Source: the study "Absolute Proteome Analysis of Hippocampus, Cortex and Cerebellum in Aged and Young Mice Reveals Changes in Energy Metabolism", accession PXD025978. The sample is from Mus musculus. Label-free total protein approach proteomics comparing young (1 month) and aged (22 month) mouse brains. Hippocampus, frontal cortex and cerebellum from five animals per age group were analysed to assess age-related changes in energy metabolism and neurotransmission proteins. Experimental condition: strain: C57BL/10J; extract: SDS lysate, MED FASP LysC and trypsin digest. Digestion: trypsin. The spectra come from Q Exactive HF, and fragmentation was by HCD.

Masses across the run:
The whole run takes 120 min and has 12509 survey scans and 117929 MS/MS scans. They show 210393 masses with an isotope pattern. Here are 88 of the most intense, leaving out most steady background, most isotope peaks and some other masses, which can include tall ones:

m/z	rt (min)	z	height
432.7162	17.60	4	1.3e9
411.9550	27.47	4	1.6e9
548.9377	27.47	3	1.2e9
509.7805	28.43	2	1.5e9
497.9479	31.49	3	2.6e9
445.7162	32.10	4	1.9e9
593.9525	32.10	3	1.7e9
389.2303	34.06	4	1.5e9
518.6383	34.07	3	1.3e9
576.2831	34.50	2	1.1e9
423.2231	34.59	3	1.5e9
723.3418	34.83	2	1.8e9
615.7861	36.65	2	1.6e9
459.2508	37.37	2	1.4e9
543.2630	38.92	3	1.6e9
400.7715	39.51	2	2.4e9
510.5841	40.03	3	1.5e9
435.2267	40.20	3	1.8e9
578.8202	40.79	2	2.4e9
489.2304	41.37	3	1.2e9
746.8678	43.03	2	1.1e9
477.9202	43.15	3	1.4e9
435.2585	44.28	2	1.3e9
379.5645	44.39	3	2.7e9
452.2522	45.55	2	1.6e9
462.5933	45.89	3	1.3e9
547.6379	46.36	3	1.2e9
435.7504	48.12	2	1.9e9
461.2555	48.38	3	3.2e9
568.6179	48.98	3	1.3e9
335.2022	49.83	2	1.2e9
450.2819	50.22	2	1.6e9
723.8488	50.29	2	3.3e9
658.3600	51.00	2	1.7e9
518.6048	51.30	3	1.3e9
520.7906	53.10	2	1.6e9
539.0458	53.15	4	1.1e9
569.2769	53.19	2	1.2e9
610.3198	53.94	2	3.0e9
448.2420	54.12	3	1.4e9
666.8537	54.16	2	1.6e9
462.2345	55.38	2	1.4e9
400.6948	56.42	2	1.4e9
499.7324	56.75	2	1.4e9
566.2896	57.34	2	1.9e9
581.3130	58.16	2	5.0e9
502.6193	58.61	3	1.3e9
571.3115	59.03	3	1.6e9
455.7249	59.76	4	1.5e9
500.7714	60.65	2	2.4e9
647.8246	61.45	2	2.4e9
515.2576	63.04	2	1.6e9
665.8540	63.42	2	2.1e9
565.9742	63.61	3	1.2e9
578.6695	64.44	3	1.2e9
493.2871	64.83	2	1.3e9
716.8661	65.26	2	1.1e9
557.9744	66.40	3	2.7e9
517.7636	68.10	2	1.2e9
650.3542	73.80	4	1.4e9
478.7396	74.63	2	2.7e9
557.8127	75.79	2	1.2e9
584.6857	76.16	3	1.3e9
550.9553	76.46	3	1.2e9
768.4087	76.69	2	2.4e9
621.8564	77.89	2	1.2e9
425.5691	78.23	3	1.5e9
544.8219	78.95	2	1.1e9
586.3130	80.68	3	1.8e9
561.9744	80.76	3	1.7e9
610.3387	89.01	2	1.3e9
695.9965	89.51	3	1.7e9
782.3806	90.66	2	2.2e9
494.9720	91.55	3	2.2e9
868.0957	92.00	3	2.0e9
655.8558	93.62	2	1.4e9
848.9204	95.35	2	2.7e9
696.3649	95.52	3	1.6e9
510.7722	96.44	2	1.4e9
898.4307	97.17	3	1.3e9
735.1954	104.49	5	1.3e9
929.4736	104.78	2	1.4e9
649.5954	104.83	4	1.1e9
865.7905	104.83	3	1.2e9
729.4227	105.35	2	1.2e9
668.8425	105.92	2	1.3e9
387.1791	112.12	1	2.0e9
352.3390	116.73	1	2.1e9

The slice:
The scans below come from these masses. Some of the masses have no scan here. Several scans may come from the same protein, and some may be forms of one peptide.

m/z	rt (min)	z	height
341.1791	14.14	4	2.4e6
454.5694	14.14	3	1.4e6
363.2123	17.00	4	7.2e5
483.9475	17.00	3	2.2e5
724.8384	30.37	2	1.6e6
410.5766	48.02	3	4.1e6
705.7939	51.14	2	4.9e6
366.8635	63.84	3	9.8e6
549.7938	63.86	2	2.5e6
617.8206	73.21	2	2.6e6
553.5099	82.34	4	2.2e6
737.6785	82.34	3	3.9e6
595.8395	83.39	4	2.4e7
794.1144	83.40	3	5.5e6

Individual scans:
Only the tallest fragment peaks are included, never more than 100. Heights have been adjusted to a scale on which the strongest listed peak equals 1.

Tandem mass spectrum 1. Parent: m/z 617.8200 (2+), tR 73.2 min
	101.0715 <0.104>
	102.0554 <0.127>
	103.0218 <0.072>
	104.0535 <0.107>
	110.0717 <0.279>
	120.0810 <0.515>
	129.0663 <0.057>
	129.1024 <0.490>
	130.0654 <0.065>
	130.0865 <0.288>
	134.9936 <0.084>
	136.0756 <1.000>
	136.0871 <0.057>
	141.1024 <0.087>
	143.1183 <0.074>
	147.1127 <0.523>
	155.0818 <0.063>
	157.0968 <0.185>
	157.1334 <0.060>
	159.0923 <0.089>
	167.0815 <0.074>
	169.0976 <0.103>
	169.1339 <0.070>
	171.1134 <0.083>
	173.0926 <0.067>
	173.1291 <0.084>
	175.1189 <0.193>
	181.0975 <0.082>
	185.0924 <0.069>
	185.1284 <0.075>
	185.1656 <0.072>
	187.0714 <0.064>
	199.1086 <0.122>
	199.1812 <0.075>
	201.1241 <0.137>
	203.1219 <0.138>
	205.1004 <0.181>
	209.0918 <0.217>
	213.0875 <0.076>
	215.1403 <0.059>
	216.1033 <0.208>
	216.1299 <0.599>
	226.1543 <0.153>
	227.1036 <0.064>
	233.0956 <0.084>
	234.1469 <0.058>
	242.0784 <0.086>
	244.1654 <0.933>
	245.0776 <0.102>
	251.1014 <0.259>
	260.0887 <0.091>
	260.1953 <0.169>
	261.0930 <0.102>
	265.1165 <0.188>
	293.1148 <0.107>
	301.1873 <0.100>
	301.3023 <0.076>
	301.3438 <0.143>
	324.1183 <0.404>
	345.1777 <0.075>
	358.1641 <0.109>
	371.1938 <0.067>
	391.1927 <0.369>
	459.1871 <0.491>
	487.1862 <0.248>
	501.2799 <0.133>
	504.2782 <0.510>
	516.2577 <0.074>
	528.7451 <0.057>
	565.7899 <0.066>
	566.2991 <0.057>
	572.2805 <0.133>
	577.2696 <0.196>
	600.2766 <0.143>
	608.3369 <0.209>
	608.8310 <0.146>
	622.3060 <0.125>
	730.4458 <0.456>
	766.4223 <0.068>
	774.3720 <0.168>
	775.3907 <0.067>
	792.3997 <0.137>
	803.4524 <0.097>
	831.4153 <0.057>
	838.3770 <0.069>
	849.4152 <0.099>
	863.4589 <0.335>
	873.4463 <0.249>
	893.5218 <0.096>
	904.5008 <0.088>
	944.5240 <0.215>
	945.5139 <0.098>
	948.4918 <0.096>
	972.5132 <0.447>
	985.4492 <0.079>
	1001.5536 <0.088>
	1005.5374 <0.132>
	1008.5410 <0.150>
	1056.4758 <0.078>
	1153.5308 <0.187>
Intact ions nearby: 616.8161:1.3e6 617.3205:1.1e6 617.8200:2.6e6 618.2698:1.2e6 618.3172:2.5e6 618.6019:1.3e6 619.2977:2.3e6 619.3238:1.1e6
Peak assignments: 175.12 y1, 391.19 y3, 504.28 y4, 730.45 y6, 893.52 y7, 1008.54 y8, 227.10 b2, 209.09 b2-H2O, 324.12 b3-H2O, 487.19 b4-H2O, 600.28 b5-H2O, 102.06 a1, 199.11 a2, 136.08 Y immonium
Peptide matches:
  EPDYILLSER, 0.99
From: Double-stranded RNA-binding protein Staufen homolog 2 (Stau2, Q8CJ67)

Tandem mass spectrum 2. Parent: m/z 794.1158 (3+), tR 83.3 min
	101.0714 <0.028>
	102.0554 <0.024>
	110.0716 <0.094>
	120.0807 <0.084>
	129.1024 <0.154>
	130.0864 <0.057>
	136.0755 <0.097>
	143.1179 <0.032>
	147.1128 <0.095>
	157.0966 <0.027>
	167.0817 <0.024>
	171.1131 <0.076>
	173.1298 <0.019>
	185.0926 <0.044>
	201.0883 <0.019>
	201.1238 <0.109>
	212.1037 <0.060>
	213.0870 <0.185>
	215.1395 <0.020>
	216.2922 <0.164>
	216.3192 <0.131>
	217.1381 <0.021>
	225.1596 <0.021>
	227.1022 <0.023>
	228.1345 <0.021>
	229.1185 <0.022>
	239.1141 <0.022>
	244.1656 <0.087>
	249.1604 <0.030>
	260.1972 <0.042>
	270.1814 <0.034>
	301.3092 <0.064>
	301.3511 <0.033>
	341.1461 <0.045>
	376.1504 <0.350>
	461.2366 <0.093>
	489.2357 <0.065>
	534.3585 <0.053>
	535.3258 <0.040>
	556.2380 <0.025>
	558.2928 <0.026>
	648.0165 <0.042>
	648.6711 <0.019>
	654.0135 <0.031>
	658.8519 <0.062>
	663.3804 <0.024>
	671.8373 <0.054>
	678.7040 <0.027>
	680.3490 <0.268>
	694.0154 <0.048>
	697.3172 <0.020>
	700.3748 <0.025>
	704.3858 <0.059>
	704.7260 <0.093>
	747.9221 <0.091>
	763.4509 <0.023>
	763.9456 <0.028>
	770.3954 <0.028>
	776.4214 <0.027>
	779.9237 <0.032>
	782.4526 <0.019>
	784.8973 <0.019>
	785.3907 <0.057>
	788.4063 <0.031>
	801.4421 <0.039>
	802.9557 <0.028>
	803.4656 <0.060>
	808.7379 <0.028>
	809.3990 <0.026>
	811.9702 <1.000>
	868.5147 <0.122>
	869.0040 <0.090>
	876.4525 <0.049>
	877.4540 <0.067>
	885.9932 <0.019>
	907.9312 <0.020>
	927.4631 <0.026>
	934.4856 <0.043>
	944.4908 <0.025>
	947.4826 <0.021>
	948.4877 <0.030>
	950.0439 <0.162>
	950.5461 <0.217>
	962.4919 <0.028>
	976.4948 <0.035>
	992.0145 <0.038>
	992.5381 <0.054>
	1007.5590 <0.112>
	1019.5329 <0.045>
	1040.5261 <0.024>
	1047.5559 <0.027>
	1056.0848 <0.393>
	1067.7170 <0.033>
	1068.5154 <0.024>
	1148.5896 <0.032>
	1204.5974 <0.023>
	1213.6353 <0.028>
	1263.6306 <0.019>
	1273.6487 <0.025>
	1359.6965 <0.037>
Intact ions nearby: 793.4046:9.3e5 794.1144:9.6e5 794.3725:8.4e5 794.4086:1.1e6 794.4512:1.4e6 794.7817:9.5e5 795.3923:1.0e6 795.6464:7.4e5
Peak assignments: 147.11 y1, 534.36 y9²⁺, 763.45 y13²⁺, 811.97 y14²⁺, 868.51 y15²⁺, 950.04 y16²⁺, 1007.56 y17²⁺, 1056.08 y18²⁺, 171.11 b2, 270.18 b3, 129.10 y1-H2O, 130.09 y1-NH3, 803.47 y14-NH3²⁺, 143.12 a2, 376.15 internal PDY, 461.24 internal YIPS, 489.24 internal PDYI, 556.24 internal PSQQD, 101.07 Q immonium, 136.08 Y immonium, 763.95 y13²⁺ M+1, 950.55 y16²⁺ M+1
Peptide matches:
  LGVPDYIPSQQDILLARRPTK, 0.90
From: Guanine nucleotide-binding protein subunit alpha-13 (Gna13, P27601)

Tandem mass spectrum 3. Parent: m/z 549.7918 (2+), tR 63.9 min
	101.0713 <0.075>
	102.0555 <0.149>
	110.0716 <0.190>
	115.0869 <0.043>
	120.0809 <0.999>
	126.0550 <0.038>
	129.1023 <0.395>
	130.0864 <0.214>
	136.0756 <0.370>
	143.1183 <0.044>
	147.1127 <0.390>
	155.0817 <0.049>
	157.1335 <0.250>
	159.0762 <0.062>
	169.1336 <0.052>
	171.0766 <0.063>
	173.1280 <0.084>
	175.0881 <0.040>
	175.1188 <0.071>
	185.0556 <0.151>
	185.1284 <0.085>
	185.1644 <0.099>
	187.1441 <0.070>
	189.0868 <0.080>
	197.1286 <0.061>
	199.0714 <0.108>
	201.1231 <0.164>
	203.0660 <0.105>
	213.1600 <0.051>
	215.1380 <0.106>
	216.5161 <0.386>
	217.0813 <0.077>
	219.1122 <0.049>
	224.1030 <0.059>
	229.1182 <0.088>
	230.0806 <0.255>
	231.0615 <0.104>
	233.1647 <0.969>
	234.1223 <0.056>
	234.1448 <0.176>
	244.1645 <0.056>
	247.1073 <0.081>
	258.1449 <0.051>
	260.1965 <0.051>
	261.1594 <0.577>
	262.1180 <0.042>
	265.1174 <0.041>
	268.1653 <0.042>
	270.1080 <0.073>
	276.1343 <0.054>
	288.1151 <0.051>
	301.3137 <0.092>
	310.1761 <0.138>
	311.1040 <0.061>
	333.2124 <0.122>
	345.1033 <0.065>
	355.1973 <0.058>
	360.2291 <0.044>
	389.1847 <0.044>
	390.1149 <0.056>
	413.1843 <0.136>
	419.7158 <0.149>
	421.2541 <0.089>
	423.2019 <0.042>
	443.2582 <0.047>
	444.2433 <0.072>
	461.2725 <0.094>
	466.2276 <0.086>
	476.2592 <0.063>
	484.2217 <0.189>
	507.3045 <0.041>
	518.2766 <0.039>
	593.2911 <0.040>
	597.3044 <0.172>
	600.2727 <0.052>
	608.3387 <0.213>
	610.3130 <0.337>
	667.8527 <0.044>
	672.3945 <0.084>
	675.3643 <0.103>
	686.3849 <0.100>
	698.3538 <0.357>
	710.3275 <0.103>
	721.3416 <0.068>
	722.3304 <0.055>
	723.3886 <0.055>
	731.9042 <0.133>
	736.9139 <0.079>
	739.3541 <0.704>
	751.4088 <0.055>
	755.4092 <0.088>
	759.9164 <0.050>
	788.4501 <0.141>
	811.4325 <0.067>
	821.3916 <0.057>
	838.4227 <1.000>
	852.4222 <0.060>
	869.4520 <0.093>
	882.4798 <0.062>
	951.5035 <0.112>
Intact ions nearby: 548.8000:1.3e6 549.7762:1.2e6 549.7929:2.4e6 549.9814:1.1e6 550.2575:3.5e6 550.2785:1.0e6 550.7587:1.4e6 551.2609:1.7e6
Peak assignments: 147.11 y1, 507.30 y4, 610.31 y5, 838.42 y7, 419.72 y7²⁺, 951.50 y8, 476.26 y8²⁺, 261.16 b2, 360.23 b3, 739.35 b6, 129.10 y1-H2O, 130.09 y1-NH3, 593.29 y5-NH3, 722.33 y6-NH3, 821.39 y7-NH3, 721.34 b6-H2O, 233.16 a2, 185.16 internal LV-CO, 201.12 internal VE-CO, 213.16 internal LV, 229.12 internal VE, 102.06 E immonium, 120.08 F immonium
Peptide matches:
  FLVECFRGK, 0.99
From: Guanine nucleotide-binding protein subunit alpha-13 (Gna13, P27601)
Likely co-fragmented peptide: DDNFFQVSK (2+), giving 231.06 b2, 234.14 y2, 333.21 y3, 345.10 b3, 461.27 y4, 608.34 y5, 755.41 y6, 869.45 y7

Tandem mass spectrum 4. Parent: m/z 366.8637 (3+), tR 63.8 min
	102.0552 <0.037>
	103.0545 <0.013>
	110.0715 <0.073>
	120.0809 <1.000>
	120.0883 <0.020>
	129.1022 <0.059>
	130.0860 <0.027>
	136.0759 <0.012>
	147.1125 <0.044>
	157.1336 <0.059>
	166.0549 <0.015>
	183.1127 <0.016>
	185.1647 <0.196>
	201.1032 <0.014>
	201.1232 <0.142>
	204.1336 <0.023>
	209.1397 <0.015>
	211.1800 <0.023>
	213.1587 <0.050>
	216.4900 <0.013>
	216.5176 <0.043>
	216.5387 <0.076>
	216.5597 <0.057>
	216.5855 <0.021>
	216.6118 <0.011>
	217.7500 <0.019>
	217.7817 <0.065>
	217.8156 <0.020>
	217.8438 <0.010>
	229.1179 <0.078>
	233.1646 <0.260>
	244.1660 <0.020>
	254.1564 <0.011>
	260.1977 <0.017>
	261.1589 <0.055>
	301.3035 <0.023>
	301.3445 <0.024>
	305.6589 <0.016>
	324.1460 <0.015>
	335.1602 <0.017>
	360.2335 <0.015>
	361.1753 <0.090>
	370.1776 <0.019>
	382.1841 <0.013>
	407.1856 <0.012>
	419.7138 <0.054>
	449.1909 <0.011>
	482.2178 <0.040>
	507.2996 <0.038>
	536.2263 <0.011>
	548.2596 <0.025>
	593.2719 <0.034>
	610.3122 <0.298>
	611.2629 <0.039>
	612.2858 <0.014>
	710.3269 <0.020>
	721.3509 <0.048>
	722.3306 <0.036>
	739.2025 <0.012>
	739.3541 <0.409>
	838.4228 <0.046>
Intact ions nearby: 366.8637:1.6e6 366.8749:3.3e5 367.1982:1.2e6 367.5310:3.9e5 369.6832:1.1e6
The same neutral mass as scan 3, at another charge and at about the same time. Recurring here: scan 3's b2, b6, y1, y4, y5, y7 and y7²⁺.
Peak assignments: 147.11 y1, 204.13 y2, 507.30 y4, 254.16 y4²⁺, 610.31 y5, 305.66 y5²⁺, 370.18 y6²⁺, 838.42 y7, 419.71 y7²⁺, 261.16 b2, 739.35 b6, 129.10 y1-H2O, 130.09 y1-NH3, 722.33 y6-NH3, 361.18 y6-H2O²⁺, 233.16 a2, 185.16 internal LV-CO, 201.12 internal VE-CO, 213.16 internal LV, 229.12 internal VE, 407.19 internal CFR, 536.23 internal ECFR, 102.06 E immonium, 120.08 F immonium
Peptide matches:
  FLVECFRGK, 0.99
From: Guanine nucleotide-binding protein subunit alpha-13 (Gna13, P27601)

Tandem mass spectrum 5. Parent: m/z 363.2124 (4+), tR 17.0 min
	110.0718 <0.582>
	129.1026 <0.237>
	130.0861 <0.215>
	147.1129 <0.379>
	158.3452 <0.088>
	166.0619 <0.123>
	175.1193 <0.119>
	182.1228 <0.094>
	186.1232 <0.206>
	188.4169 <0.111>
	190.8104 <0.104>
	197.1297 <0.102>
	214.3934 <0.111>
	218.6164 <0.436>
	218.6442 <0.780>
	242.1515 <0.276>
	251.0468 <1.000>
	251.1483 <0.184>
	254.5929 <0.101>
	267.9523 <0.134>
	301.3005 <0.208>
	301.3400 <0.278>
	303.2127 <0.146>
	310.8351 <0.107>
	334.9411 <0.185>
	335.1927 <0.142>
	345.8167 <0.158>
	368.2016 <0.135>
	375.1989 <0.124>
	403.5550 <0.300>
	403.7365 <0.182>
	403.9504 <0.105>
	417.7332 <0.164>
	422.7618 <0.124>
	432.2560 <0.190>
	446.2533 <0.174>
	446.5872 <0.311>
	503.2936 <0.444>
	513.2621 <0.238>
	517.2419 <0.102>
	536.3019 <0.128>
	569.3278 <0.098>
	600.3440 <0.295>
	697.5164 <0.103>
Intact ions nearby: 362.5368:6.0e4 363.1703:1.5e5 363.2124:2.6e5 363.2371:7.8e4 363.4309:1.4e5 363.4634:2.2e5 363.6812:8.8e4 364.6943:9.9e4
Peak assignments: 147.11 y1, 303.21 y2, 432.26 y3, 503.29 y4, 600.34 y11²⁺, 446.25 y12³⁺, 334.94 y12⁴⁺, 251.15 b2, 368.20 b7²⁺, 417.73 b8²⁺, 129.10 y1-H2O, 130.09 y1-NH3, 110.07 H immonium, 335.19 y12⁴⁺ M+1
Peptide matches:
  LHEARAGVLAERK, 0.99
From: Small ribosomal subunit protein mS26 (Mrps26, Q80ZS3)

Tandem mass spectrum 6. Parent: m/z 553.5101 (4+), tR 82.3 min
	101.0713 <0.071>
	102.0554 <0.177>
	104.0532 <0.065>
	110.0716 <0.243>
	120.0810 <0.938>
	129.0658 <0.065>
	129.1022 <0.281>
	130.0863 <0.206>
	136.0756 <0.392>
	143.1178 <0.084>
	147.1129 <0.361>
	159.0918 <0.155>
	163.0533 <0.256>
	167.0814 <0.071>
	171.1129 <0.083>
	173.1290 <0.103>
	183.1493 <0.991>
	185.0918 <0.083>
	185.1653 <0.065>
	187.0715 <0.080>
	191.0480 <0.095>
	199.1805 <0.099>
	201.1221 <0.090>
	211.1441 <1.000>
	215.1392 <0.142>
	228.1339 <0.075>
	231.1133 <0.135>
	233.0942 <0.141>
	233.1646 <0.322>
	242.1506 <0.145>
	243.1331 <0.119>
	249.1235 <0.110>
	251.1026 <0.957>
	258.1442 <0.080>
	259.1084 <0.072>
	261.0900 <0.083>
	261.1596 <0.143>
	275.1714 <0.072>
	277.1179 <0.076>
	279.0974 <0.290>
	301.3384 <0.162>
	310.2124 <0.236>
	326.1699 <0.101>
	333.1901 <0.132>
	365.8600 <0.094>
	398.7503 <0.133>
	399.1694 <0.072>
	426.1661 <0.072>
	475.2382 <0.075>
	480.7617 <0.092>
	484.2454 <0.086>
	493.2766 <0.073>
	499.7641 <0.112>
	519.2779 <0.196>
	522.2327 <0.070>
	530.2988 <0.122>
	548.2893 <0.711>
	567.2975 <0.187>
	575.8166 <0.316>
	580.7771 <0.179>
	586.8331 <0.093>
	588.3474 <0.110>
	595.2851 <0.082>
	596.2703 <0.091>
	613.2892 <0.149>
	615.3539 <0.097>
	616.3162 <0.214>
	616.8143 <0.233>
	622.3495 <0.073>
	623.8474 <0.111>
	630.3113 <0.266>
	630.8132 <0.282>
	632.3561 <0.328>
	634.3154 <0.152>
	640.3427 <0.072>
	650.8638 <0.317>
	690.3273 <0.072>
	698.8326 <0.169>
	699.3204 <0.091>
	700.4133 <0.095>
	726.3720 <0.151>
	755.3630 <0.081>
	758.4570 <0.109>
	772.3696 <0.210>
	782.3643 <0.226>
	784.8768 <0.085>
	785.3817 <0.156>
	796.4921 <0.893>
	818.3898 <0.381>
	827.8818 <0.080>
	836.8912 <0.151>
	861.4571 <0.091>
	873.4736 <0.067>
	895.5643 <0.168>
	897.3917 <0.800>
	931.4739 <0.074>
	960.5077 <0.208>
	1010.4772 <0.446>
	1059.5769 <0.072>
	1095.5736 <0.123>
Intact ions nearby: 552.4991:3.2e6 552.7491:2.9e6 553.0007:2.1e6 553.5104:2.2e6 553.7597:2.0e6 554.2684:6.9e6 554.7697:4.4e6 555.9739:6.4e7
Peak assignments: 147.11 y1, 275.17 y2, 758.46 y6, 861.46 y7, 499.76 y8²⁺, 1095.57 y9, 548.29 y9²⁺, 365.86 y9³⁺, 634.32 y11²⁺, 698.83 y12²⁺, 772.37 y13²⁺, 836.89 y14²⁺, 279.10 b2, 426.17 b3, 129.10 y1-H2O, 130.09 y1-NH3, 258.14 y2-NH3, 690.33 y12-NH3²⁺, 827.88 y14-H2O²⁺, 261.09 b2-H2O, 251.10 a2, 101.07 Q immonium, 102.06 E immonium, 110.07 H immonium, 120.08 F immonium, 136.08 Y immonium
Peptide matches:
  DYFLEFEGDPHCLRDVQK, 0.99
From: Guanine nucleotide-binding protein subunit alpha-13 (Gna13, P27601)

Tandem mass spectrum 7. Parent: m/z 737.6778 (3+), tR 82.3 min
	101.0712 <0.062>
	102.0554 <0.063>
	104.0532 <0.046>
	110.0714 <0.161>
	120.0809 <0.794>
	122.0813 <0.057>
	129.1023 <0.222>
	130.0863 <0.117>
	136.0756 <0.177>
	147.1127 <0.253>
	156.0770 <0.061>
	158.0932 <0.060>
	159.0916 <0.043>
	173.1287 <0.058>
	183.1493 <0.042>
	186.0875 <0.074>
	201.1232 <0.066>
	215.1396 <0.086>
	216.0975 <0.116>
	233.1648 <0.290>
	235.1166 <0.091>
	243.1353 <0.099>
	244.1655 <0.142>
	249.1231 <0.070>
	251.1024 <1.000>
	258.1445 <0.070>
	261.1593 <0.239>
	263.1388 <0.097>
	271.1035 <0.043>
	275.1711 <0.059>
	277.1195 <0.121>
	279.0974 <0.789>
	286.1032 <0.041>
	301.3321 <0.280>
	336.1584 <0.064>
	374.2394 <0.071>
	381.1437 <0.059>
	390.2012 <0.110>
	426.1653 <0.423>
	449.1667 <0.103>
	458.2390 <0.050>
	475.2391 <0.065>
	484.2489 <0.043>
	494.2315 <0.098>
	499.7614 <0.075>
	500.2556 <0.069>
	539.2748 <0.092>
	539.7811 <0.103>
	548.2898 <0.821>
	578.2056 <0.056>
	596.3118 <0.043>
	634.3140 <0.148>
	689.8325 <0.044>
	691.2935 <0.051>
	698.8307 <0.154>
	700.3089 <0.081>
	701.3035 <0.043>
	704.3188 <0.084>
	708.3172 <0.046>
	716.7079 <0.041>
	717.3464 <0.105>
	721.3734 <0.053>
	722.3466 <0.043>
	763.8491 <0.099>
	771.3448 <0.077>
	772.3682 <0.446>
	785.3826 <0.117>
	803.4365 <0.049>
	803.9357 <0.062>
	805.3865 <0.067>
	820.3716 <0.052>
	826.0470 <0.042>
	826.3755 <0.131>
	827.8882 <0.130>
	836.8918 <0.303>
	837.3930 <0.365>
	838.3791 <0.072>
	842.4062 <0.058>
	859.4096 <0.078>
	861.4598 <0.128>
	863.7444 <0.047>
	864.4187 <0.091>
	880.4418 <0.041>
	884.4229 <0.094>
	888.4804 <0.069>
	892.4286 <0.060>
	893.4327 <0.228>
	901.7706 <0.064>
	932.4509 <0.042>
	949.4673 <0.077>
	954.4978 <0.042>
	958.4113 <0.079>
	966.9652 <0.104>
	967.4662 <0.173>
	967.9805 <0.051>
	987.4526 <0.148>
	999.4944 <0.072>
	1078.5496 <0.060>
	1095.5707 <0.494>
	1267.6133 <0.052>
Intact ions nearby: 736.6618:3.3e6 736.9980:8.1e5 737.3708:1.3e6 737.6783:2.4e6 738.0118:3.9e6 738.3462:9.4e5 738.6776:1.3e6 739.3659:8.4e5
Same neutral mass as scan 6, at another charge and at about the same time. The peaks in common include scan 6's y7, y8²⁺, y9, y9²⁺, y11²⁺, y12²⁺, y13²⁺ and y14²⁺.
Peak assignments: 147.11 y1, 275.17 y2, 374.24 y3, 861.46 y7, 499.76 y8²⁺, 1095.57 y9, 548.29 y9²⁺, 1267.61 y11, 634.31 y11²⁺, 698.83 y12²⁺, 772.37 y13²⁺, 836.89 y14²⁺, 893.43 y15²⁺, 966.97 y16²⁺, 279.10 b2, 426.17 b3, 129.10 y1-H2O, 130.09 y1-NH3, 258.14 y2-NH3, 1078.55 y9-NH3, 539.78 y9-NH3²⁺, 689.83 y12-H2O²⁺, 763.85 y13-NH3²⁺, 827.89 y14-H2O²⁺, 884.42 y15-H2O²⁺, 251.10 a2, 215.14 internal LE-CO, 233.16 internal FL-CO, 235.12 internal PH, 243.14 internal LE, 249.12 internal EF-CO, 261.16 internal FL, 277.12 internal EF, 390.20 internal FLE, 449.17 internal FEGD, 101.07 Q immonium, 102.06 E immonium, 110.07 H immonium, 120.08 F immonium, 136.08 Y immonium, 837.39 y14²⁺ M+1, 967.47 y16²⁺ M+1
Peptide matches:
  DYFLEFEGDPHCLRDVQK, 0.99
From: Guanine nucleotide-binding protein subunit alpha-13 (Gna13, P27601)

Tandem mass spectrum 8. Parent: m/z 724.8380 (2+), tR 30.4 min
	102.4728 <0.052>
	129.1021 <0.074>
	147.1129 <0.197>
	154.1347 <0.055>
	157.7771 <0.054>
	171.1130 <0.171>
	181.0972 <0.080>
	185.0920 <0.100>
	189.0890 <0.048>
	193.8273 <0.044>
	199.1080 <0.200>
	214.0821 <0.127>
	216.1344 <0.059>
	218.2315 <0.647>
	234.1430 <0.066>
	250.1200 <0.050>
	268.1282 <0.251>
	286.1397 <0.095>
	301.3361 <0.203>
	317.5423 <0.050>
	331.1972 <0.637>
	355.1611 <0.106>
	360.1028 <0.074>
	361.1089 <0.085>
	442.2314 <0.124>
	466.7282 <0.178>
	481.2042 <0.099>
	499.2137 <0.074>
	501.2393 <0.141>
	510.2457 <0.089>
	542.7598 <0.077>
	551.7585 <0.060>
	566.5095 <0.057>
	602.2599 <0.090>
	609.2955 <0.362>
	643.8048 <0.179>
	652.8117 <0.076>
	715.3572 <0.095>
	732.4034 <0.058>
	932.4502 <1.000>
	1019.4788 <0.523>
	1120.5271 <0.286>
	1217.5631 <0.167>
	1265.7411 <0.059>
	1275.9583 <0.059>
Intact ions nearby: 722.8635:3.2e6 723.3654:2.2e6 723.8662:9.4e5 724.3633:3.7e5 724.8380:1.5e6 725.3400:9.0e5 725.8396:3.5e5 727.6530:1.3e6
Peak assignments: 147.11 y1, 234.14 y2, 331.20 y3, 932.45 y9, 466.73 y9²⁺, 1019.48 y10, 510.25 y10²⁺, 1120.53 y11, 609.30 y12²⁺, 652.81 y13²⁺, 129.10 y1-H2O, 216.13 y2-H2O, 442.23 y4-NH3, 715.36 y7-NH3, 501.24 y10-H2O²⁺, 551.76 y11-H2O²⁺, 643.80 y13-H2O²⁺, 214.08 b3-H2O, 499.21 b6-H2O, 171.11 internal PT-CO, 181.10 internal PT-H2O, 185.09 internal SP, 199.11 internal PT, 268.13 internal SPT-H2O, 286.14 internal SPT, 602.26 internal PCSSVQ
Peptide matches:
  GSSPTSPCSSVQPSK, 0.99
From: Double-stranded RNA-binding protein Staufen homolog 2 (Stau2, Q8CJ67)

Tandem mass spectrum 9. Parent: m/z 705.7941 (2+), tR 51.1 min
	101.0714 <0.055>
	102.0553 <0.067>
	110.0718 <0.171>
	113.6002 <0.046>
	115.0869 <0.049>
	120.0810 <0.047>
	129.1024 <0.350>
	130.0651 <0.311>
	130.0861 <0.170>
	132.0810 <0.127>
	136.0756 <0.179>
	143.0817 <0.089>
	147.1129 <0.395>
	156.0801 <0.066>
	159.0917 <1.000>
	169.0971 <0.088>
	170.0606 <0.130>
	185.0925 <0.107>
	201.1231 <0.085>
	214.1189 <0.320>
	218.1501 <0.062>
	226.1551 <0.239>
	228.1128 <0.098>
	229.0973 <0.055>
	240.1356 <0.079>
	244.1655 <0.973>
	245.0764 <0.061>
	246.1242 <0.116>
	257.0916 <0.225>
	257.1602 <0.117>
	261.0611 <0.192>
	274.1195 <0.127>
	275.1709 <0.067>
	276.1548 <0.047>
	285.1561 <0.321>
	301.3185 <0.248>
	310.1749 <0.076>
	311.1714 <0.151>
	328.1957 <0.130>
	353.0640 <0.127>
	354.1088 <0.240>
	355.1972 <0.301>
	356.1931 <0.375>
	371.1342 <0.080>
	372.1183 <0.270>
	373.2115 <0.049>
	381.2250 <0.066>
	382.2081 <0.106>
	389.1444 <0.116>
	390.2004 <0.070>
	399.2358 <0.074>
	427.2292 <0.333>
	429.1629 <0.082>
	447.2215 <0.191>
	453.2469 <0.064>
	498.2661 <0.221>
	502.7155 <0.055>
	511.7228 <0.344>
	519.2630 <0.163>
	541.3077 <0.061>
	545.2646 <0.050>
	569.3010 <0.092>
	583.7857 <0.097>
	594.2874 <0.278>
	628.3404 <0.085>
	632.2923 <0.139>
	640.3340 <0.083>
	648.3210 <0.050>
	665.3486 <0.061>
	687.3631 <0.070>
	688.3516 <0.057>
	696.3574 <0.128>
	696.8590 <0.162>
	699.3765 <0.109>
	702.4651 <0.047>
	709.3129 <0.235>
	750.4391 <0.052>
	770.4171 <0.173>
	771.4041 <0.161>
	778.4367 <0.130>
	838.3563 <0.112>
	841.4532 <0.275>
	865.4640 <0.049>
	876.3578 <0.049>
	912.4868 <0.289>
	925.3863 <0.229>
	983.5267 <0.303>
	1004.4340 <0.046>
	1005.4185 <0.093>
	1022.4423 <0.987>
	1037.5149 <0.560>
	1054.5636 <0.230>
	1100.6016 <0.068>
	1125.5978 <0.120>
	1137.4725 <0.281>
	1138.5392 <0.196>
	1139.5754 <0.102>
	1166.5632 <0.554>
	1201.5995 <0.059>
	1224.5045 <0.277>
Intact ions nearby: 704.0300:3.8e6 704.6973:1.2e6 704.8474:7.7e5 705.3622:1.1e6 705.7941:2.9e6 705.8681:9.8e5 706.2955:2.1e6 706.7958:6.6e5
Peak assignments: no ion series assigned
Peptide matches: no peptide assigned

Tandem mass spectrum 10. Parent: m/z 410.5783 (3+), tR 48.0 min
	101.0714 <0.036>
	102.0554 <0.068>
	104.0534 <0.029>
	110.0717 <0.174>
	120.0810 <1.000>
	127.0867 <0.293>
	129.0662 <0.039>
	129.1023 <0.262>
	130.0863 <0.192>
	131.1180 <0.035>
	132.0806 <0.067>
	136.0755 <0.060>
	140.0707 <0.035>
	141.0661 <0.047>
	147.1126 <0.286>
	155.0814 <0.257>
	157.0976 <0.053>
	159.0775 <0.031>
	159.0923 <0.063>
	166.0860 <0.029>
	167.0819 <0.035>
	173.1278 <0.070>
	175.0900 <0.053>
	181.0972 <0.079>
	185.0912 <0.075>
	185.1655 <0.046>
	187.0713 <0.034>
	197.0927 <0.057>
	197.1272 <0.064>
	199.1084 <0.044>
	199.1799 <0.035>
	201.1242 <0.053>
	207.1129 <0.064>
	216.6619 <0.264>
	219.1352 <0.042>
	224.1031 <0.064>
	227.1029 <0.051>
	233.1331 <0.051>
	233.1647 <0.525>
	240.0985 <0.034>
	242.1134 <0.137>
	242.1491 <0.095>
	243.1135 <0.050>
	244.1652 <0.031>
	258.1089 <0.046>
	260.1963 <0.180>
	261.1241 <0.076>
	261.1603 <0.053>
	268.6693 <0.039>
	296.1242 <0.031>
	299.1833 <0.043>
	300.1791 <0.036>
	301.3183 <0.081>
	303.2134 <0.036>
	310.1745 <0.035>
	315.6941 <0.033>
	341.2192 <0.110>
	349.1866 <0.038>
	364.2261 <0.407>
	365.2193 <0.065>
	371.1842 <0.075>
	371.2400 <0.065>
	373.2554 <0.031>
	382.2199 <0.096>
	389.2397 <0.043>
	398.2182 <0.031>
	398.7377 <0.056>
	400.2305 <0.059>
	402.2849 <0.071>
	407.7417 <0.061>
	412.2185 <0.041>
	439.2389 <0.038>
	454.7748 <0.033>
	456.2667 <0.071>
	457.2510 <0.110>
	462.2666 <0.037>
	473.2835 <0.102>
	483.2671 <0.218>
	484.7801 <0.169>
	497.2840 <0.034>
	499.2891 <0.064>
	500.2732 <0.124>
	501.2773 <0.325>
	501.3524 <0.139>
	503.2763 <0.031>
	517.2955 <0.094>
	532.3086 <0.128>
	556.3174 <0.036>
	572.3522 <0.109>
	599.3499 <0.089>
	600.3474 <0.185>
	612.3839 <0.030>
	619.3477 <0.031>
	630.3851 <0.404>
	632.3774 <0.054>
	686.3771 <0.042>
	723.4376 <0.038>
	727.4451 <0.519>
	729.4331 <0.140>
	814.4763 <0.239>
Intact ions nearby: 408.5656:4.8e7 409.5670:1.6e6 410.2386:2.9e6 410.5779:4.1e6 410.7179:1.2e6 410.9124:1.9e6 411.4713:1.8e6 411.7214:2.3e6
Peak assignments: 147.11 y1, 260.20 y2, 389.24 y3, 517.30 y4, 630.39 y5, 315.69 y5²⁺, 299.18 b3, 400.23 b4, 501.28 b5, 600.35 b6, 129.10 y1-H2O, 130.09 y1-NH3, 499.29 y4-H2O, 500.27 y4-NH3, 382.22 b4-H2O, 483.27 b5-H2O, 473.28 a5, 572.35 a6, 341.22 internal VLQ, 101.07 Q immonium, 102.06 E immonium
Peptide matches:
  RAATTVLQELK, 0.99
From: Double-stranded RNA-binding protein Staufen homolog 2 (Stau2, Q8CJ67)

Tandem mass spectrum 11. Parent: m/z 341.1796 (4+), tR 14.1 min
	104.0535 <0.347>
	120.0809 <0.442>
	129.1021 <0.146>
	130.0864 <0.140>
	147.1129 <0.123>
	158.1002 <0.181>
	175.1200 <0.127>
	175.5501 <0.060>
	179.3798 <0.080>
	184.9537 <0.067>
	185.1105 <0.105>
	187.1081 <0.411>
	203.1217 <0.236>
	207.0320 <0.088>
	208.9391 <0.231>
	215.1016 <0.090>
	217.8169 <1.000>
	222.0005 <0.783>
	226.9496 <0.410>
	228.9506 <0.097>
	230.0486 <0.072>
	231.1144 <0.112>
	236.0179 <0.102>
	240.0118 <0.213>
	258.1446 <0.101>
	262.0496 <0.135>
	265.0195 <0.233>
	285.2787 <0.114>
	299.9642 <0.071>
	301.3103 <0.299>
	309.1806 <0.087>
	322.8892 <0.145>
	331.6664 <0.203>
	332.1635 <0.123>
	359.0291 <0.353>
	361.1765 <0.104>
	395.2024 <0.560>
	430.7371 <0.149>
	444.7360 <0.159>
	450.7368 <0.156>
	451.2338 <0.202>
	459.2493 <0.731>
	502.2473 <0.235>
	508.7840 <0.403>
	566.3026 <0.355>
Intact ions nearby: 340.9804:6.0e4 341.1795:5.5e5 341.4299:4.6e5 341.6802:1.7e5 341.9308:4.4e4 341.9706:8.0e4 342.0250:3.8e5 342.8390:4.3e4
Peak assignments: 147.11 y1, 430.74 y7²⁺, 459.25 y8²⁺, 508.78 y9²⁺, 566.30 y10²⁺, 231.11 b2, 129.10 y1-H2O, 130.09 y1-NH3, 450.74 y8-NH3²⁺, 203.12 a2, 104.05 M immonium
Peptide matches:
  MVDVGGQRSERK, 0.90
From: Guanine nucleotide-binding protein subunit alpha-13 (Gna13, P27601) (or a close relative)

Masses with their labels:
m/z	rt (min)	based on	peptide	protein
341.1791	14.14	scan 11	MVDVGGQRSERK	Gna13 (or a close relative)
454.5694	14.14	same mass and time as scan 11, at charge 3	MVDVGGQRSERK	Gna13 (or a close relative)
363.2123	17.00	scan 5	LHEARAGVLAERK	Mrps26
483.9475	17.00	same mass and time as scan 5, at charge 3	LHEARAGVLAERK	Mrps26
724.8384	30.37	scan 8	GSSPTSPCSSVQPSK	Stau2
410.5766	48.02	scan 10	RAATTVLQELK	Stau2
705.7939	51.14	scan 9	no label	-
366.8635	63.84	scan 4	FLVECFRGK	Gna13
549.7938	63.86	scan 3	FLVECFRGK	Gna13
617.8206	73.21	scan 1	EPDYILLSER	Stau2
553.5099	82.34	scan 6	DYFLEFEGDPHCLRDVQK	Gna13
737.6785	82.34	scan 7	DYFLEFEGDPHCLRDVQK	Gna13
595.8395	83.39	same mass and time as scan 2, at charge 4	LGVPDYIPSQQDILLARRPTK	Gna13
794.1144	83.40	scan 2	LGVPDYIPSQQDILLARRPTK	Gna13

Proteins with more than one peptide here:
- Scans 1, 8 and 10: 3 peptides of Double-stranded RNA-binding protein Staufen homolog 2 (Stau2, Q8CJ67). These scans cover residues 263-273, 323-332 and 484-498 of its 570 residues.
- Scans 2, 3, 4, 6, 7 and 11: 4 peptides of Guanine nucleotide-binding protein subunit alpha-13 (Gna13, P27601). These scans cover residues 184-204, 220-231 and 307-333 of its 377 residues. 1 of the peptides could also come from a close relative.